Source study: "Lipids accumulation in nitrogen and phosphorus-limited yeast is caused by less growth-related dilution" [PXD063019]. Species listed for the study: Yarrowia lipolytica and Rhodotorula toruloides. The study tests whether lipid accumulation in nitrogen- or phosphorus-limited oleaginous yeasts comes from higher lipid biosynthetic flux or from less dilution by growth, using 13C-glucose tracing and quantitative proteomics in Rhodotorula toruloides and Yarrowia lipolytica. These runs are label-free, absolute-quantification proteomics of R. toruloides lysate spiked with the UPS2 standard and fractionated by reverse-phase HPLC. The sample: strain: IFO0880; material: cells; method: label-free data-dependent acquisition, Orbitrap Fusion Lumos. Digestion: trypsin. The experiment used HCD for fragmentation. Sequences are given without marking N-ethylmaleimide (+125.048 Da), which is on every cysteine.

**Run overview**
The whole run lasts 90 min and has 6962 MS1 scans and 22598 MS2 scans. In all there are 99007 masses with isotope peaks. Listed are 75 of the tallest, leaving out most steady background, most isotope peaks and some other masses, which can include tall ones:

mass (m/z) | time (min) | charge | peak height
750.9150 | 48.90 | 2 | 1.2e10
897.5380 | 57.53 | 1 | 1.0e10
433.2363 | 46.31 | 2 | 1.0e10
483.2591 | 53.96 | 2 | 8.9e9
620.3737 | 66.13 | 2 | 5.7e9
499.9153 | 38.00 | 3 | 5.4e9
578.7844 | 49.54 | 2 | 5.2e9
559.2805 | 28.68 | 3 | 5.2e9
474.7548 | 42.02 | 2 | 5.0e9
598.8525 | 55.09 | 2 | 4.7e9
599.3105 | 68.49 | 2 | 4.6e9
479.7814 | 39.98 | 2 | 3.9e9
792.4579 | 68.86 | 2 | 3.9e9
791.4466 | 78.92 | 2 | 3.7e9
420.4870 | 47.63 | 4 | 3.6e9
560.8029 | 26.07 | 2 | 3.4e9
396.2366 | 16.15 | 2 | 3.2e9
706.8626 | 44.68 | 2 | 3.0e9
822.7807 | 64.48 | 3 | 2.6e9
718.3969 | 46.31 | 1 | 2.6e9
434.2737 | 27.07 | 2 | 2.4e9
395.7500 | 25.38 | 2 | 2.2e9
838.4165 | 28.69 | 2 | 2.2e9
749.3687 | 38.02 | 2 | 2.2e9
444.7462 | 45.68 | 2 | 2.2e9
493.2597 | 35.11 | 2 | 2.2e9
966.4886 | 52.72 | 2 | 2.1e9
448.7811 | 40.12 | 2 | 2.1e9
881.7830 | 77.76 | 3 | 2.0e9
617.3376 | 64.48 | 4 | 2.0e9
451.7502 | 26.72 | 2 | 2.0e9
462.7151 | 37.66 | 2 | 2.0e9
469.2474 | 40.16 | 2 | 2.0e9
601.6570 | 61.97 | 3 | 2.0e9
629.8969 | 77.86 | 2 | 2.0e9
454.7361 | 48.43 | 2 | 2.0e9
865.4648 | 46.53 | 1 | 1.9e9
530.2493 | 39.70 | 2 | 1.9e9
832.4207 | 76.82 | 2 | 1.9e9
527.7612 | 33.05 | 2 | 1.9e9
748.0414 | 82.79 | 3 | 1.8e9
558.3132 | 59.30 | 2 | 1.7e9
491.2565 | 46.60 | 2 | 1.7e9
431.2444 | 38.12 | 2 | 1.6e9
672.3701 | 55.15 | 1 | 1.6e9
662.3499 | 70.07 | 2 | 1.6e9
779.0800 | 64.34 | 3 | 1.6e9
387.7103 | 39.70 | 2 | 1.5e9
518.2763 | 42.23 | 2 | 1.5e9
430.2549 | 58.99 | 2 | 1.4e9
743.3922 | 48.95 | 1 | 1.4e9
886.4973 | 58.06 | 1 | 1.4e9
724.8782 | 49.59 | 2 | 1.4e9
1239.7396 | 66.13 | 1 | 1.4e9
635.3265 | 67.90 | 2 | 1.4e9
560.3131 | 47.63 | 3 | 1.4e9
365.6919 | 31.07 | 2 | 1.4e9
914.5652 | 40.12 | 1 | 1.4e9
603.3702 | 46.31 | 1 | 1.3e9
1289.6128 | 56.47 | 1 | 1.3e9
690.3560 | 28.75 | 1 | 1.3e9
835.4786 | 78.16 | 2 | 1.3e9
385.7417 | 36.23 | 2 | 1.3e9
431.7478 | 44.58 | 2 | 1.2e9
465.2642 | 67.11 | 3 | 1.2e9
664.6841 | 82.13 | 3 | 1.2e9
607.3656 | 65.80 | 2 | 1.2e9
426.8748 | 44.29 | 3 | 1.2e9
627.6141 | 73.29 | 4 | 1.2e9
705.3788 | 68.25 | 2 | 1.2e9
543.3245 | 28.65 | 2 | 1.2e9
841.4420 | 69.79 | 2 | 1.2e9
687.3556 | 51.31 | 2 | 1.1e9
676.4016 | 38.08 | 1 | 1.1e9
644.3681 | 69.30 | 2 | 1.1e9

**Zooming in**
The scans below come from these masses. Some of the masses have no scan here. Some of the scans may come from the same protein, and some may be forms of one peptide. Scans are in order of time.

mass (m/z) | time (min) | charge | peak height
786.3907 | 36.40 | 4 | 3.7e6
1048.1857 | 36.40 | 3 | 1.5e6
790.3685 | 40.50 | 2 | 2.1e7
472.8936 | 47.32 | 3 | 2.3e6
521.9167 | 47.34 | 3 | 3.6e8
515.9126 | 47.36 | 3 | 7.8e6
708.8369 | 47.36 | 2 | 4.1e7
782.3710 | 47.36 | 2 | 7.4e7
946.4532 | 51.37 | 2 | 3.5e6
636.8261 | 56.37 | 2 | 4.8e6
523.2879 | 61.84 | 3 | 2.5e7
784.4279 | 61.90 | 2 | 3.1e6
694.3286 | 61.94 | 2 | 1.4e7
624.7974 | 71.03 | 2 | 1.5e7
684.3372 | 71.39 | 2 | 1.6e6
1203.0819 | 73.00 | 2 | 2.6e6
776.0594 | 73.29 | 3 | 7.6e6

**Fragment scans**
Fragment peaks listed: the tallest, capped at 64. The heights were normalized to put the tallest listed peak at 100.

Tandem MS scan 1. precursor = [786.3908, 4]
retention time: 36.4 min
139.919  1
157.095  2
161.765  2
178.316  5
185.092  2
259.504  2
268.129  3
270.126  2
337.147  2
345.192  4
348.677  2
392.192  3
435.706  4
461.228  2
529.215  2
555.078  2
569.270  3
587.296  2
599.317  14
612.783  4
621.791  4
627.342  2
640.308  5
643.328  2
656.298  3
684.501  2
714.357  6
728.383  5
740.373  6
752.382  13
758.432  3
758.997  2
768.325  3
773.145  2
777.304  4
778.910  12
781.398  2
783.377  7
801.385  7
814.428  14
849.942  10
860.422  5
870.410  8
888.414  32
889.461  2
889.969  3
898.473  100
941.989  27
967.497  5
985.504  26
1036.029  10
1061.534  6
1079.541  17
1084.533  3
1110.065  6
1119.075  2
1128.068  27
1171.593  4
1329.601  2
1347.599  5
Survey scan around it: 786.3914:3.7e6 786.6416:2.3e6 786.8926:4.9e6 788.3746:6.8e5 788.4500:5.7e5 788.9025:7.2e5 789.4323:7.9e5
Proposed peptide: RQPSSSASSPSTSSPAATTTNARPNEGGLLGR
ID confidence: 90%
Peak labels: 898.47 -> y18 2+, 888.41 -> b9, 1128.07 -> y23 2+, 941.99 -> y19 2+, 985.50 -> y20 2+, 1079.54 -> y22 2+, 599.32 -> y18 3+, 814.43 -> y16 2+, 752.38 -> y23 3+, 778.91 -> y15 2+, 849.94 -> y17 2+, 1036.03 -> y21 2+, 870.41 -> b9-H2O, 783.38 -> b8-H2O, 801.39 -> b8, 714.36 -> b7, 1347.60 -> b14, 860.42 -> a9, 728.38 -> y14 2+, 435.71 -> b9-H2O 2+, 621.79 -> b13-H2O 2+, 1171.59 -> y24 2+, 889.97 -> y18-NH3 2+, 392.19 -> b8-H2O 2+, 781.40 -> y24 3+, 889.46 -> y18-H2O 2+, 1329.60 -> b14-H2O, 348.68 -> b7-H2O 2+, 1119.08 -> y23-H2O 2+, 627.34 -> y12 2+, 185.09 -> int PS, 157.10 -> int PS-CO

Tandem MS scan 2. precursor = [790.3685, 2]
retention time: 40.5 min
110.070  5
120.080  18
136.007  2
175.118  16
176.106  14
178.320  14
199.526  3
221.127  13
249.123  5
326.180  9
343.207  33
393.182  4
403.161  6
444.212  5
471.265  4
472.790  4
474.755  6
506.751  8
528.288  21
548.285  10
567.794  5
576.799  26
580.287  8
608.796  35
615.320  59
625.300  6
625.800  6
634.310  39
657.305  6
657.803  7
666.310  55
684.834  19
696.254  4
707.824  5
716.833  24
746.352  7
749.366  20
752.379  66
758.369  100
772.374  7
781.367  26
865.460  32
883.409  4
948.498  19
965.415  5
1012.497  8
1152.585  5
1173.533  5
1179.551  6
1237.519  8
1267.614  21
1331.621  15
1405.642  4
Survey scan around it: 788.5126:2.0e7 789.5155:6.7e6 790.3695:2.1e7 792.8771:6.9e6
Proposed peptide: FTDGFM(+15.99)LHSGQPAR
ID confidence: 99%
Peak labels: 758.37 -> prec-CH4SO 2+, 752.38 -> y7, 615.32 -> y6, 666.31 -> y12 2+, 634.31 -> y12-CH4SO 2+, 608.80 -> y11 2+, 343.21 -> y3, 865.46 -> y8, 781.37 -> prec-H2O 2+, 576.80 -> y11-CH4SO 2+, 716.83 -> y13 2+, 1267.61 -> y12-CH4SO, 528.29 -> y5, 948.50 -> y9-CH4SO, 684.83 -> y13-CH4SO 2+, 120.08 -> immonium F, 175.12 -> y1, 1331.62 -> y12, 221.13 -> a2, 548.29 -> y10-CH4SO 2+, 326.18 -> y3-NH3, 580.29 -> y10 2+, 1237.52 -> b11, 1012.50 -> y9, 506.75 -> y9 2+, 657.80 -> y12-H2O 2+ 13C, 403.16 -> b4-H2O, 474.76 -> y9-CH4SO 2+, 657.31 -> y12-H2O 2+, 965.42 -> b8, 249.12 -> b2, 707.82 -> y13-H2O 2+, 110.07 -> immonium H, 1152.59 -> y11-CH4SO, 1173.53 -> b11-CH4SO, 471.27 -> y4

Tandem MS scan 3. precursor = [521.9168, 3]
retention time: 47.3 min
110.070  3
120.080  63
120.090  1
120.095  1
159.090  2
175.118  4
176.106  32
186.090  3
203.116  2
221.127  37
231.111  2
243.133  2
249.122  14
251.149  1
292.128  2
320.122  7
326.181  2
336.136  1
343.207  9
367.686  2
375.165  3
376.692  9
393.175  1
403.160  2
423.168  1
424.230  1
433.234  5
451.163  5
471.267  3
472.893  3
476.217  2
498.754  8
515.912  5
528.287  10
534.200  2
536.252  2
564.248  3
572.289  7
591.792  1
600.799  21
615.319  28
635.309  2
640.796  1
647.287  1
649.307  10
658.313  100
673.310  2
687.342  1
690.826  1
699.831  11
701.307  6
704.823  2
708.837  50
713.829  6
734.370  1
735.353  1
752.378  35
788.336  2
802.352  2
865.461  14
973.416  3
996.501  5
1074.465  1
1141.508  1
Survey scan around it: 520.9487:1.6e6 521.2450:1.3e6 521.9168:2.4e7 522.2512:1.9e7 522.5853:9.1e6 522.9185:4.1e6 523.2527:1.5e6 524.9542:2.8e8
Relative to scan 2, this peptide measures about 15.99 Da lighter. The peaks in common include that scan's b2, y1, y3, y4, y5, y6, y7 and y8. Shifted by that mass, divided by the ion's charge: that scan's y9 to 996.50, y9 2+ to 498.75, y10 2+ to 572.29, y11 2+ to 600.80, y12 2+ to 658.31.
Proposed peptide: FTDGFMLHSGQPAR
ID confidence: 99%
Peak labels: 658.31 -> y12 2+, 120.08 -> immonium F, 708.84 -> y13 2+, 221.13 -> a2, 752.38 -> y7, 615.32 -> y6, 600.80 -> y11 2+, 865.46 -> y8, 249.12 -> b2, 699.83 -> y13-H2O 2+, 649.31 -> y12-H2O 2+, 528.29 -> y5, 343.21 -> y3, 376.69 -> y7 2+, 498.75 -> y9 2+, 320.12 -> int DGF, 572.29 -> y10 2+, 996.50 -> y9, 433.23 -> y8 2+, 451.16 -> int DGFM, 515.91 -> prec-H2O 3+, 175.12 -> y1, 472.89 -> y13 3+, 110.07 -> immonium H, 471.27 -> y4, 367.69 -> y7-H2O 2+, 326.18 -> y3-NH3, 231.11 -> b2-H2O, 403.16 -> b4-H2O, 591.79 -> y11-H2O 2+, 734.37 -> y7-H2O, 424.23 -> y8-H2O 2+, 735.35 -> y7-NH3, 336.14 -> int GFM, 251.15 -> int LH

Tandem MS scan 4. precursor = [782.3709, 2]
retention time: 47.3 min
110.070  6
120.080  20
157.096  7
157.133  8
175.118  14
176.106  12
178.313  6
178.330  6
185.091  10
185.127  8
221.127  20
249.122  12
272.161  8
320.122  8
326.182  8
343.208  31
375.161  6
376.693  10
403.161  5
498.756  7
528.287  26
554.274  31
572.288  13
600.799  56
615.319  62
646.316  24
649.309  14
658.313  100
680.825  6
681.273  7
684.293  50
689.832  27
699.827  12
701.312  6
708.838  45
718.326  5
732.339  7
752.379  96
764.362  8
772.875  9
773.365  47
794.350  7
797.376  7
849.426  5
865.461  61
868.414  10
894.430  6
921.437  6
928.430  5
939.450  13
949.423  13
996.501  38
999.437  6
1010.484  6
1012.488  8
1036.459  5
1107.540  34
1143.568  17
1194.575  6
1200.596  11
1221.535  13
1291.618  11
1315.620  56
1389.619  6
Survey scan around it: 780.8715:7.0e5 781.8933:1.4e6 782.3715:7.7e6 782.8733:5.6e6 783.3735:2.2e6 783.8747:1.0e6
The same neutral mass as scan 3, at another charge and at about the same time. Recurring here: that scan's y7 2+, y8, y9, y9 2+, y10 2+, y11 2+, y12 2+ and y13 2+.
Proposed peptide: FTDGFMLHSGQPAR
ID confidence: 99%
Peak labels: 658.31 -> y12 2+, 752.38 -> y7, 615.32 -> y6, 865.46 -> y8, 600.80 -> y11 2+, 1315.62 -> y12, 773.37 -> prec-H2O 2+, 708.84 -> y13 2+, 996.50 -> y9, 343.21 -> y3, 528.29 -> y5, 120.08 -> immonium F, 221.13 -> a2, 1143.57 -> y10, 649.31 -> y12-H2O 2+, 175.12 -> y1, 949.42 -> b8, 572.29 -> y10 2+, 1221.54 -> b11, 249.12 -> b2, 699.83 -> y13-H2O 2+, 1200.60 -> y11, 376.69 -> y7 2+, 320.12 -> int DGF, 326.18 -> y3-NH3, 794.35 -> b7-H2O, 681.27 -> b6-H2O, 498.76 -> y9 2+, 110.07 -> immonium H, 1389.62 -> b13, 403.16 -> b4-H2O, 1036.46 -> b9

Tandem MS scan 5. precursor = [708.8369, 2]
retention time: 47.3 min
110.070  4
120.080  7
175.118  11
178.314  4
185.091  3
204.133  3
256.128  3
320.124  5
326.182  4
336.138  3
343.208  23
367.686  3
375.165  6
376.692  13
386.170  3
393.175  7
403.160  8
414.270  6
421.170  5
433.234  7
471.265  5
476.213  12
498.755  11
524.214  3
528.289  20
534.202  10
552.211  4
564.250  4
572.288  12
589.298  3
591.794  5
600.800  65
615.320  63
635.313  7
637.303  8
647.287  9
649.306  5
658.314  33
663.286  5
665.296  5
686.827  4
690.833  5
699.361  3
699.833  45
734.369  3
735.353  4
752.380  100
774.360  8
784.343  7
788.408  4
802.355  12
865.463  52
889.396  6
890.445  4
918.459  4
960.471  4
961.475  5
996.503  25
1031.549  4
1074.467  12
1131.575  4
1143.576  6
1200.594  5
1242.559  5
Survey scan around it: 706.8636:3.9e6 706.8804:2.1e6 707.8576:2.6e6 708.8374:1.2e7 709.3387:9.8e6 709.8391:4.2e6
Relative to scan 4, the neutral mass is about 147.07 Da lighter. The two peak together, so the shorter may have broken off the longer in the ion source. Shared peaks include that scan's y8, y9, y9 2+, y10, y10 2+, y11, y11 2+ and y12 2+. Shifted by that mass: that scan's b8 to 802.36 (b7 here), b11 to 1074.47 (b10 here), b13 to 1242.56 (b12 here).
Proposed peptide: TDGFMLHSGQPAR
ID confidence: 99%
Peak labels: 752.38 -> y7, 600.80 -> y11 2+, 615.32 -> y6, 865.46 -> y8, 699.83 -> prec-H2O 2+, 658.31 -> y12 2+, 996.50 -> y9, 343.21 -> y3, 528.29 -> y5, 376.69 -> y7 2+, 1074.47 -> b10, 572.29 -> y10 2+, 802.36 -> b7, 175.12 -> y1, 498.76 -> y9 2+, 534.20 -> b5-H2O, 647.29 -> b6-H2O, 637.30 -> a6, 403.16 -> b4-H2O, 774.36 -> a7, 393.18 -> a4, 120.08 -> immonium F, 433.23 -> y8 2+, 784.34 -> b7-H2O, 1143.58 -> y10, 665.30 -> b6, 591.79 -> y11-H2O 2+, 649.31 -> y12-H2O 2+, 320.12 -> int DGF, 421.17 -> b4, 471.27 -> y4, 1200.59 -> y11, 1242.56 -> b12, 552.21 -> b5, 326.18 -> y3-NH3, 110.07 -> immonium H, 735.35 -> y7-NH3, 524.21 -> a5, 336.14 -> int GFM, 367.69 -> y7-H2O 2+, 734.37 -> y7-H2O

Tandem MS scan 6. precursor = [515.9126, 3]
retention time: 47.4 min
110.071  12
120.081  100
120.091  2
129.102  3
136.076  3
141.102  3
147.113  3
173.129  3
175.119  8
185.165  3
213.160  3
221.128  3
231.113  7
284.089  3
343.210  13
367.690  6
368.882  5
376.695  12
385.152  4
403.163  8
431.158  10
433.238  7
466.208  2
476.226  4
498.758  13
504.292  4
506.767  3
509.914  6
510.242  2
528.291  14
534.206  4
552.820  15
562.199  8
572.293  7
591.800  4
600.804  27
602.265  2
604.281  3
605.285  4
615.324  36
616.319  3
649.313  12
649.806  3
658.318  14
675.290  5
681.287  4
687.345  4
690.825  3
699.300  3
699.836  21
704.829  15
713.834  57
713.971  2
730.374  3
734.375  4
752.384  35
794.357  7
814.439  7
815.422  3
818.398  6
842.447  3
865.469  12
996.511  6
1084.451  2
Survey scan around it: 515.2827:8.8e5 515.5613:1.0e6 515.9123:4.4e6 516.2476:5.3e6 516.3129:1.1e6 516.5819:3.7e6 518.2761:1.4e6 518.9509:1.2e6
Relative to scan 4, the neutral mass is about 18.01 Da lighter. The peaks in common include that scan's y7, y7 2+, y8, y9, y9 2+, y10 2+, y11 2+ and y12 2+. Shifted by that mass, divided by the ion's charge: scan 4's b2 to 231.11, y13 2+ to 699.84.
Proposed peptide: FT(-18.01)DGFMLHSGQPAR
ID confidence: 70%
Not ruled out: FTD(-18.01)GFMLHSGQPAR 20%
Peak labels (best match): 120.08 -> immonium F, 615.32 -> y6, 752.38 -> y7, 600.80 -> y11 2+, 699.84 -> y13 2+, 528.29 -> y5, 658.32 -> y12 2+, 343.21 -> y3, 498.76 -> y9 2+, 376.70 -> y7 2+, 649.31 -> y12-H2O 2+, 110.07 -> immonium H, 865.47 -> y8, 175.12 -> y1, 403.16 -> b4, 231.11 -> b2, 794.36 -> b7, 572.29 -> y10 2+, 433.24 -> y8 2+, 996.51 -> y9, 509.91 -> prec-H2O 3+, 367.69 -> y7-H2O 2+, 591.80 -> y11-H2O 2+, 385.15 -> b4-H2O, 734.38 -> y7-H2O, 690.83 -> y13-H2O 2+, 649.81 -> y12-NH3 2+, 510.24 -> prec-NH3 3+, 602.27 -> b11 2+, 466.21 -> b8 2+

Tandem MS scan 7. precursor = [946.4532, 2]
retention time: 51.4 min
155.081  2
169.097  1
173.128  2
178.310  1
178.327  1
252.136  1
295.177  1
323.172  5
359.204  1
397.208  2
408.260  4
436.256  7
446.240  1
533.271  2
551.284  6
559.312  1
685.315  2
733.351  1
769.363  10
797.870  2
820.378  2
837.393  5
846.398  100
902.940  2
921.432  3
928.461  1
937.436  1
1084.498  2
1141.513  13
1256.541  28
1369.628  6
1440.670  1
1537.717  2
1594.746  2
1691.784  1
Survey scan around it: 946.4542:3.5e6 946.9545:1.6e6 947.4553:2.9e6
Proposed peptide: SLPGPALN(+0.98)GYTSAESSPSR
ID confidence: 99%
Peak labels: 846.40 -> y17 2+, 1256.54 -> y12, 1141.51 -> y11, 769.36 -> y15 2+, 436.26 -> int PGPAL, 1369.63 -> y13, 551.28 -> int PGPALN(+0.98), 323.17 -> int PGPA, 837.39 -> y17-H2O 2+, 921.43 -> y9, 1594.75 -> y16, 533.27 -> y5, 797.87 -> y16 2+, 685.32 -> y13 2+, 902.94 -> y18 2+, 173.13 -> a2, 1537.72 -> y15, 155.08 -> int PG, 1084.50 -> y10, 820.38 -> y8, 397.21 -> int PALN(+0.98), 1691.78 -> y17, 169.10 -> int PA, 1440.67 -> y14, 359.20 -> y3, 252.14 -> int PGP, 733.35 -> y7, 446.24 -> y4

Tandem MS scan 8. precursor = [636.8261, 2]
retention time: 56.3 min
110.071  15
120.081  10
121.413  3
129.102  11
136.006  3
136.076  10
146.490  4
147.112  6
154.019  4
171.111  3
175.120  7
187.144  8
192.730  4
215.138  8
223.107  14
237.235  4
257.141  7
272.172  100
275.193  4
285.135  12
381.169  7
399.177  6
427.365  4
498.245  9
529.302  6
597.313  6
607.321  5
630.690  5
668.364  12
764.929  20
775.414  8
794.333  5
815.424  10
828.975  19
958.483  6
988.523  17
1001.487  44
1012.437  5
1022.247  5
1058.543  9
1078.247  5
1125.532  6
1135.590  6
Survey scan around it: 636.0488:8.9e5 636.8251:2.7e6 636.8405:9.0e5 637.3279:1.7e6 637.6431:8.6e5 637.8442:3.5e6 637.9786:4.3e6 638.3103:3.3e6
Proposed peptide: HFNVVAFADPR
ID confidence: 99%
Peak labels: 272.17 -> y2, 1001.49 -> b9, 988.52 -> y9, 110.07 -> immonium H, 285.14 -> b2, 120.08 -> immonium F, 815.42 -> b7, 498.25 -> b4, 775.41 -> y7, 175.12 -> y1, 257.14 -> a2, 381.17 -> b3-H2O, 1135.59 -> y10, 597.31 -> b5, 399.18 -> b3

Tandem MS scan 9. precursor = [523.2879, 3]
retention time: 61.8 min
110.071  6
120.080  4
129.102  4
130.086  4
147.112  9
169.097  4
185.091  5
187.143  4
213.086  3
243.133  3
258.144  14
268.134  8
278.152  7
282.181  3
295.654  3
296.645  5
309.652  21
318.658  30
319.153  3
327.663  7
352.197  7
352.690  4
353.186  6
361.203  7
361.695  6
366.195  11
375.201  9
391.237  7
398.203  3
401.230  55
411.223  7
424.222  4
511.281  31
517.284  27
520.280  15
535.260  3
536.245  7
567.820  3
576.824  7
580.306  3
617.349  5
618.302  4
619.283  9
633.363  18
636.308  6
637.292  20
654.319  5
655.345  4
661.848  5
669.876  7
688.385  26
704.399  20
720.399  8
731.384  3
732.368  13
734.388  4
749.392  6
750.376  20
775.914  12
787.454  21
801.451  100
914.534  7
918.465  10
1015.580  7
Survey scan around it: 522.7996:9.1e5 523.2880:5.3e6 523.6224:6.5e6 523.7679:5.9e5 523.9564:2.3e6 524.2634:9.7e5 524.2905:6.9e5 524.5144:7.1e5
Proposed peptide: QTSVHTLPAIELMK
ID confidence: 99%
Peak labels: 801.45 -> y7, 401.23 -> y7 2+, 318.66 -> b6-H2O 2+, 517.28 -> prec-H2O 3+, 637.29 -> b6-NH3, 704.40 -> y6, 750.38 -> b7-NH3, 633.36 -> y5, 520.28 -> y4, 918.47 -> b9-NH3, 375.20 -> b7-H2O 2+, 147.11 -> y1, 268.13 -> b5-H2O 2+, 720.40 -> y13 2+, 914.53 -> y8, 391.24 -> y3, 352.20 -> int HTL, 278.15 -> y2, 669.88 -> y12 2+, 411.22 -> int PAIE, 536.25 -> b5-NH3, 1015.58 -> y9, 576.82 -> y10 2+, 327.66 -> b6 2+, 636.31 -> b6-H2O, 749.39 -> b7-H2O, 110.07 -> immonium H, 654.32 -> b6, 617.35 -> y11-H2O 2+, 169.10 -> int PA, 655.35 -> int PAIELM, 129.10 -> y1-H2O, 130.09 -> y1-NH3, 424.22 -> b8-NH3 2+, 535.26 -> b5-H2O, 567.82 -> y10-H2O 2+, 213.09 -> b2-NH3, 243.13 -> int IE, 580.31 -> b11-H2O 2+, 398.20 -> b4-H2O, 319.15 -> b6-NH3 2+, 282.18 -> int LPA

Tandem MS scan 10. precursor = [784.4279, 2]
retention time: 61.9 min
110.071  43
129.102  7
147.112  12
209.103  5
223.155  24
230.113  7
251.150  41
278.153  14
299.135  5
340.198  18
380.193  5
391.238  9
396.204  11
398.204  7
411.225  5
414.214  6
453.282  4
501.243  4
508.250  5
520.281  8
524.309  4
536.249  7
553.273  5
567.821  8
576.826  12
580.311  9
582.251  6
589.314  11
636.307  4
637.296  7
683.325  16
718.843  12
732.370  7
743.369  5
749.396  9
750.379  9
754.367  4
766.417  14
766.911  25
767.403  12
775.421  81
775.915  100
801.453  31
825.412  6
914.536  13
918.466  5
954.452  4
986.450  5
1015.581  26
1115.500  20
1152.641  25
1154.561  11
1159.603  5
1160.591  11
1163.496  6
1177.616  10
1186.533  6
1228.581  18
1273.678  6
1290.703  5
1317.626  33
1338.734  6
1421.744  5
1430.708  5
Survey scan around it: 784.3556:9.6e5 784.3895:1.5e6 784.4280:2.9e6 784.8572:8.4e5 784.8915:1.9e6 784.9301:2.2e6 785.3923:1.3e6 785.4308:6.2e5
The same neutral mass as scan 9, at another charge and at about the same time. Recurring here: that scan's y1, y2, y3, y4, y7, y8, y9 and y10 2+.
Proposed peptide: QTSVHTLPAIELMK
ID confidence: 99%
Peak labels: 775.92 -> prec-NH3 2+, 775.42 -> prec-H2O 2+, 110.07 -> immonium H, 801.45 -> y7, 1015.58 -> y9, 1152.64 -> y10, 278.15 -> y2, 914.54 -> y8, 767.40 -> b7, 147.11 -> y1, 576.83 -> y10 2+, 1160.59 -> b11-NH3, 589.31 -> b11 2+, 1177.62 -> b11, 749.40 -> b7-H2O, 750.38 -> b7-NH3, 391.24 -> y3, 580.31 -> b11-H2O 2+, 520.28 -> y4, 567.82 -> y10-H2O 2+, 536.25 -> b5-NH3, 129.10 -> y1-H2O, 637.30 -> b6-NH3, 398.20 -> b4-H2O, 230.11 -> b2, 1338.73 -> y12, 1273.68 -> b12-NH3, 411.23 -> int PAIE, 553.27 -> b5, 299.14 -> b3-H2O, 918.47 -> b9-NH3, 1159.60 -> b11-H2O, 1290.70 -> b12, 1421.74 -> b13, 524.31 -> int PAIEL, 636.31 -> b6-H2O

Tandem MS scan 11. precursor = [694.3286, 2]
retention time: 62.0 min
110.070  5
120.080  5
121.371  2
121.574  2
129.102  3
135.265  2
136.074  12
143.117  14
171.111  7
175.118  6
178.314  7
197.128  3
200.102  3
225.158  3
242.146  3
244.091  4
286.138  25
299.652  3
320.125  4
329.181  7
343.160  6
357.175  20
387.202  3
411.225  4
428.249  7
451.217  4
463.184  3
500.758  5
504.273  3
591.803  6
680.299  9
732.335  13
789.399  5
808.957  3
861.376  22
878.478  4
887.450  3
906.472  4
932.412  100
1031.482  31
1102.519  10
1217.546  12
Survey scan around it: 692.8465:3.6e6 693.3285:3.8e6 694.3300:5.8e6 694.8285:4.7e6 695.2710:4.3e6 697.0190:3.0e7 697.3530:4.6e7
Proposed peptide: GLDAVAQ(+0.98)CESLR
ID confidence: 99%
Peak labels: 932.41 -> y7, 1031.48 -> y8, 286.14 -> b3, 861.38 -> y6, 357.18 -> b4, 143.12 -> a2, 732.34 -> y5, 1217.55 -> y10, 1102.52 -> y9, 329.18 -> a4, 171.11 -> b2, 175.12 -> y1, 504.27 -> y4

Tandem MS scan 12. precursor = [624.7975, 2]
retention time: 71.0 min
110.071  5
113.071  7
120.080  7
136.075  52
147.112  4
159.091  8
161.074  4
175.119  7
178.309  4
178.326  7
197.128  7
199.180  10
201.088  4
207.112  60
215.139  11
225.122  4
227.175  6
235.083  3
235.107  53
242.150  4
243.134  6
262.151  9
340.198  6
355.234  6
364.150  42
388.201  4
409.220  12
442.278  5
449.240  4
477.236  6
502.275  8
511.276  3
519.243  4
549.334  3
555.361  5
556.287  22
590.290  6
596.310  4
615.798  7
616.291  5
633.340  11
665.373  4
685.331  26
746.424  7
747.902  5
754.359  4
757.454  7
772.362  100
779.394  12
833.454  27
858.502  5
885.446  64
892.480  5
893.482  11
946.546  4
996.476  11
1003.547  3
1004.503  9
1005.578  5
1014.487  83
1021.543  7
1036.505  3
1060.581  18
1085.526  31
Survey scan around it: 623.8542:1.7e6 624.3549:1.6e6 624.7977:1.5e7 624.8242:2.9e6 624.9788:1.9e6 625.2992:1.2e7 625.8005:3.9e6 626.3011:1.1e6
Proposed peptide: YAELSEFFSR
ID confidence: 99%
Peak labels: 772.36 -> y6, 1014.49 -> y8, 885.45 -> y7, 207.11 -> a2, 235.11 -> b2, 136.08 -> immonium Y, 364.15 -> b3, 1085.53 -> y9, 685.33 -> y5, 556.29 -> y4, 409.22 -> y3, 215.14 -> int EL-CO, 996.48 -> y8-H2O, 262.15 -> y2, 615.80 -> prec-H2O 2+, 120.08 -> immonium F, 175.12 -> y1, 243.13 -> int EL, 477.24 -> b4, 616.29 -> prec-NH3 2+, 201.09 -> int AE, 754.36 -> y6-H2O, 225.12 -> int EL-H2O, 449.24 -> a4

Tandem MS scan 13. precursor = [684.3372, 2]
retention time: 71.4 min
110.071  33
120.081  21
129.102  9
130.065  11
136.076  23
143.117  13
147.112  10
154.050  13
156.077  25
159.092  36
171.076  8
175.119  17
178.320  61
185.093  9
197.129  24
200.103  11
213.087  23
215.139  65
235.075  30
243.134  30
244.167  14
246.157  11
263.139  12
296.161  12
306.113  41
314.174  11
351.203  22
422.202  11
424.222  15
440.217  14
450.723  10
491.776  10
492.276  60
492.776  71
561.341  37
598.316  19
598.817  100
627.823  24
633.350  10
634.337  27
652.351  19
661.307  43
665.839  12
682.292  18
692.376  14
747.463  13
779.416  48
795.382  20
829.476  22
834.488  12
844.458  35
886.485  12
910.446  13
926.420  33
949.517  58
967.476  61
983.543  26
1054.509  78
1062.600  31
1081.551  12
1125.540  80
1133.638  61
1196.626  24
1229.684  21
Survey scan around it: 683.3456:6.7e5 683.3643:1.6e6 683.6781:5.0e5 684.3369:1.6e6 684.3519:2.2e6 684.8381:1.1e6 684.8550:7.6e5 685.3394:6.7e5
Proposed peptide: ELASGMSMPIGFK
ID confidence: 99%
Peak labels: 1125.54 -> y11, 1054.51 -> y10, 215.14 -> a2, 967.48 -> y9, 779.42 -> y7, 561.34 -> y5, 243.13 -> b2, 351.20 -> y3, 120.08 -> immonium F, 692.38 -> y6, 440.22 -> b5-H2O, 910.45 -> y8, 296.16 -> b3-H2O, 314.17 -> b3, 147.11 -> y1, 129.10 -> y1-H2O

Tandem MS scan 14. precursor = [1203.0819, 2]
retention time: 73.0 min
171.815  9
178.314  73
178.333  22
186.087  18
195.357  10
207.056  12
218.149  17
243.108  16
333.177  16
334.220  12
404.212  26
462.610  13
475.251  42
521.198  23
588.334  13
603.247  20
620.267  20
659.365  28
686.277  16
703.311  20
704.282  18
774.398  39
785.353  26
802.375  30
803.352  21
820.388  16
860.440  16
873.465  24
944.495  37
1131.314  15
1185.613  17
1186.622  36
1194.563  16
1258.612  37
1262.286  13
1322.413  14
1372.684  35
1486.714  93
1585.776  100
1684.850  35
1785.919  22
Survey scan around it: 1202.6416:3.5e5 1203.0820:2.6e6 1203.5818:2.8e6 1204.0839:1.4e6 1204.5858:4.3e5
Proposed peptide: NAGYDVTVVNNGQEAVDALAADAK
ID confidence: 99%
Peak labels: 1585.78 -> y16, 1486.71 -> y15, 475.25 -> y5, 774.40 -> y8, 1258.61 -> y13, 944.50 -> y10, 1684.85 -> y17, 1372.68 -> y14, 802.38 -> b8-H2O, 659.37 -> y7, 404.21 -> y4, 873.47 -> y9, 521.20 -> b5, 803.35 -> b8-NH3, 703.31 -> b7-H2O, 620.27 -> b6, 603.25 -> b6-NH3, 186.09 -> b2, 704.28 -> b7-NH3, 218.15 -> y2, 243.11 -> b3, 333.18 -> y3, 1194.56 -> prec-NH3 2+, 820.39 -> b8, 588.33 -> y6

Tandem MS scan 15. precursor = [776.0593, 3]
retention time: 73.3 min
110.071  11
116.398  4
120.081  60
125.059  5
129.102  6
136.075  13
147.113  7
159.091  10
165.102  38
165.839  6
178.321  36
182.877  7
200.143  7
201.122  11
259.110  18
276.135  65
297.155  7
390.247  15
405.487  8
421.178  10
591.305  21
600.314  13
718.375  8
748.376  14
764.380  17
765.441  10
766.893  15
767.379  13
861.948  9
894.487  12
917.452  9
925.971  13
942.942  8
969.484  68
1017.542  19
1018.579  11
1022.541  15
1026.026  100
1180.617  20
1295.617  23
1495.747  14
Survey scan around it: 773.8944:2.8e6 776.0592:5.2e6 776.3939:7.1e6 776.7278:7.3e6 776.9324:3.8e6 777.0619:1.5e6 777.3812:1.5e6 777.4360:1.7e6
Proposed peptide: FQISQNLSLDGTQEFLDSRK
ID confidence: 99%
Peak labels: 1026.03 -> y18 2+, 969.48 -> y17 2+, 276.14 -> b2, 120.08 -> immonium F, 1295.62 -> y11, 259.11 -> b2-NH3, 390.25 -> y3, 1022.54 -> y8, 1495.75 -> y13, 748.38 -> y13 2+, 925.97 -> y16 2+, 201.12 -> int IS, 861.95 -> y15 2+, 917.45 -> y16-NH3 2+, 147.11 -> y1, 129.10 -> y1-H2O

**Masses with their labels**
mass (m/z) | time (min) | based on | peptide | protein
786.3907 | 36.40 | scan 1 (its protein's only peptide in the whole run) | RQPSSSASSPSTSSPAATTTNARPNEGGLLGR | BY PROTMAP: gi|647395141|emb|CDR36343.1| RHTO0S02e00694g1_1 [Rhodosporidium toruloides] (A0A0K3CVW1) (rests on one peptide)
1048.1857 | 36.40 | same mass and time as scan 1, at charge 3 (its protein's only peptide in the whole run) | RQPSSSASSPSTSSPAATTTNARPNEGGLLGR | BY PROTMAP: gi|647395141|emb|CDR36343.1| RHTO0S02e00694g1_1 [Rhodosporidium toruloides] (A0A0K3CVW1) (rests on one peptide)
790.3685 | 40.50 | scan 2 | FTDGFM(+15.99)LHSGQPAR | 40S ribosomal protein S3 (A0A511KRP3)
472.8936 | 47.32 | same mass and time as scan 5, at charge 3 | TDGFMLHSGQPAR | 40S ribosomal protein S3 (A0A511KRP3)
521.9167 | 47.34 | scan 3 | FTDGFMLHSGQPAR | 40S ribosomal protein S3 (A0A511KRP3)
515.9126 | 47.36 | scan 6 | FT(-18.01)DGFMLHSGQPAR (site uncertain) | 40S ribosomal protein S3 (A0A511KRP3)
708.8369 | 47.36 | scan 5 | TDGFMLHSGQPAR | 40S ribosomal protein S3 (A0A511KRP3)
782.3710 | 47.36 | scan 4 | FTDGFMLHSGQPAR | 40S ribosomal protein S3 (A0A511KRP3)
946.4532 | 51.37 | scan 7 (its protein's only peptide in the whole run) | SLPGPALN(+0.98)GYTSAESSPSR | R3H-associated N-terminal domain-containing protein (A0A0K3CR13) (rests on one peptide)
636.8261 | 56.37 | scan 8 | HFNVVAFADPR | histidine kinase (A0A0K3CB90)
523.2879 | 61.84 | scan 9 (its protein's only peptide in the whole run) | QTSVHTLPAIELMK | Noc2p family-domain containing protein (A0A2T0A224) (rests on one peptide)
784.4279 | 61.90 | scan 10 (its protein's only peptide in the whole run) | QTSVHTLPAIELMK | Noc2p family-domain containing protein (A0A2T0A224) (rests on one peptide)
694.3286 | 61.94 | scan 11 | GLDAVAQ(+0.98)CESLR | 40S ribosomal protein S3 (A0A511KRP3)
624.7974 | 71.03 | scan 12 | YAELSEFFSR | 40S ribosomal protein S3 (A0A511KRP3)
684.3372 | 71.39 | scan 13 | ELASGMSMPIGFK | 3-deoxy-7-phosphoheptulonate synthase (A0A2T0AFG1)
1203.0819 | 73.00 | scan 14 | NAGYDVTVVNNGQEAVDALAADAK | histidine kinase (A0A0K3CB90)
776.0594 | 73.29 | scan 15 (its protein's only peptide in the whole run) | FQISQNLSLDGTQEFLDSRK | Putative WD repeat protein (A0A0K3CRA4) (rests on one peptide)

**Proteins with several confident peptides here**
- Scans 2, 3, 4, 5, 6, 11 and 12: 4 peptides of 40S ribosomal protein S3 (Rt10032_c19g6211, A0A511KRP3). These scans cover residues 20-29, 97-108 and 154-167 of its 264 residues.
- Scans 8 and 14: 2 peptides of histidine kinase (FGENESH: predicted gene_3.209, A0A0K3CB90). These scans cover residues 1320-1330 and 1937-1960 of its 2057 residues.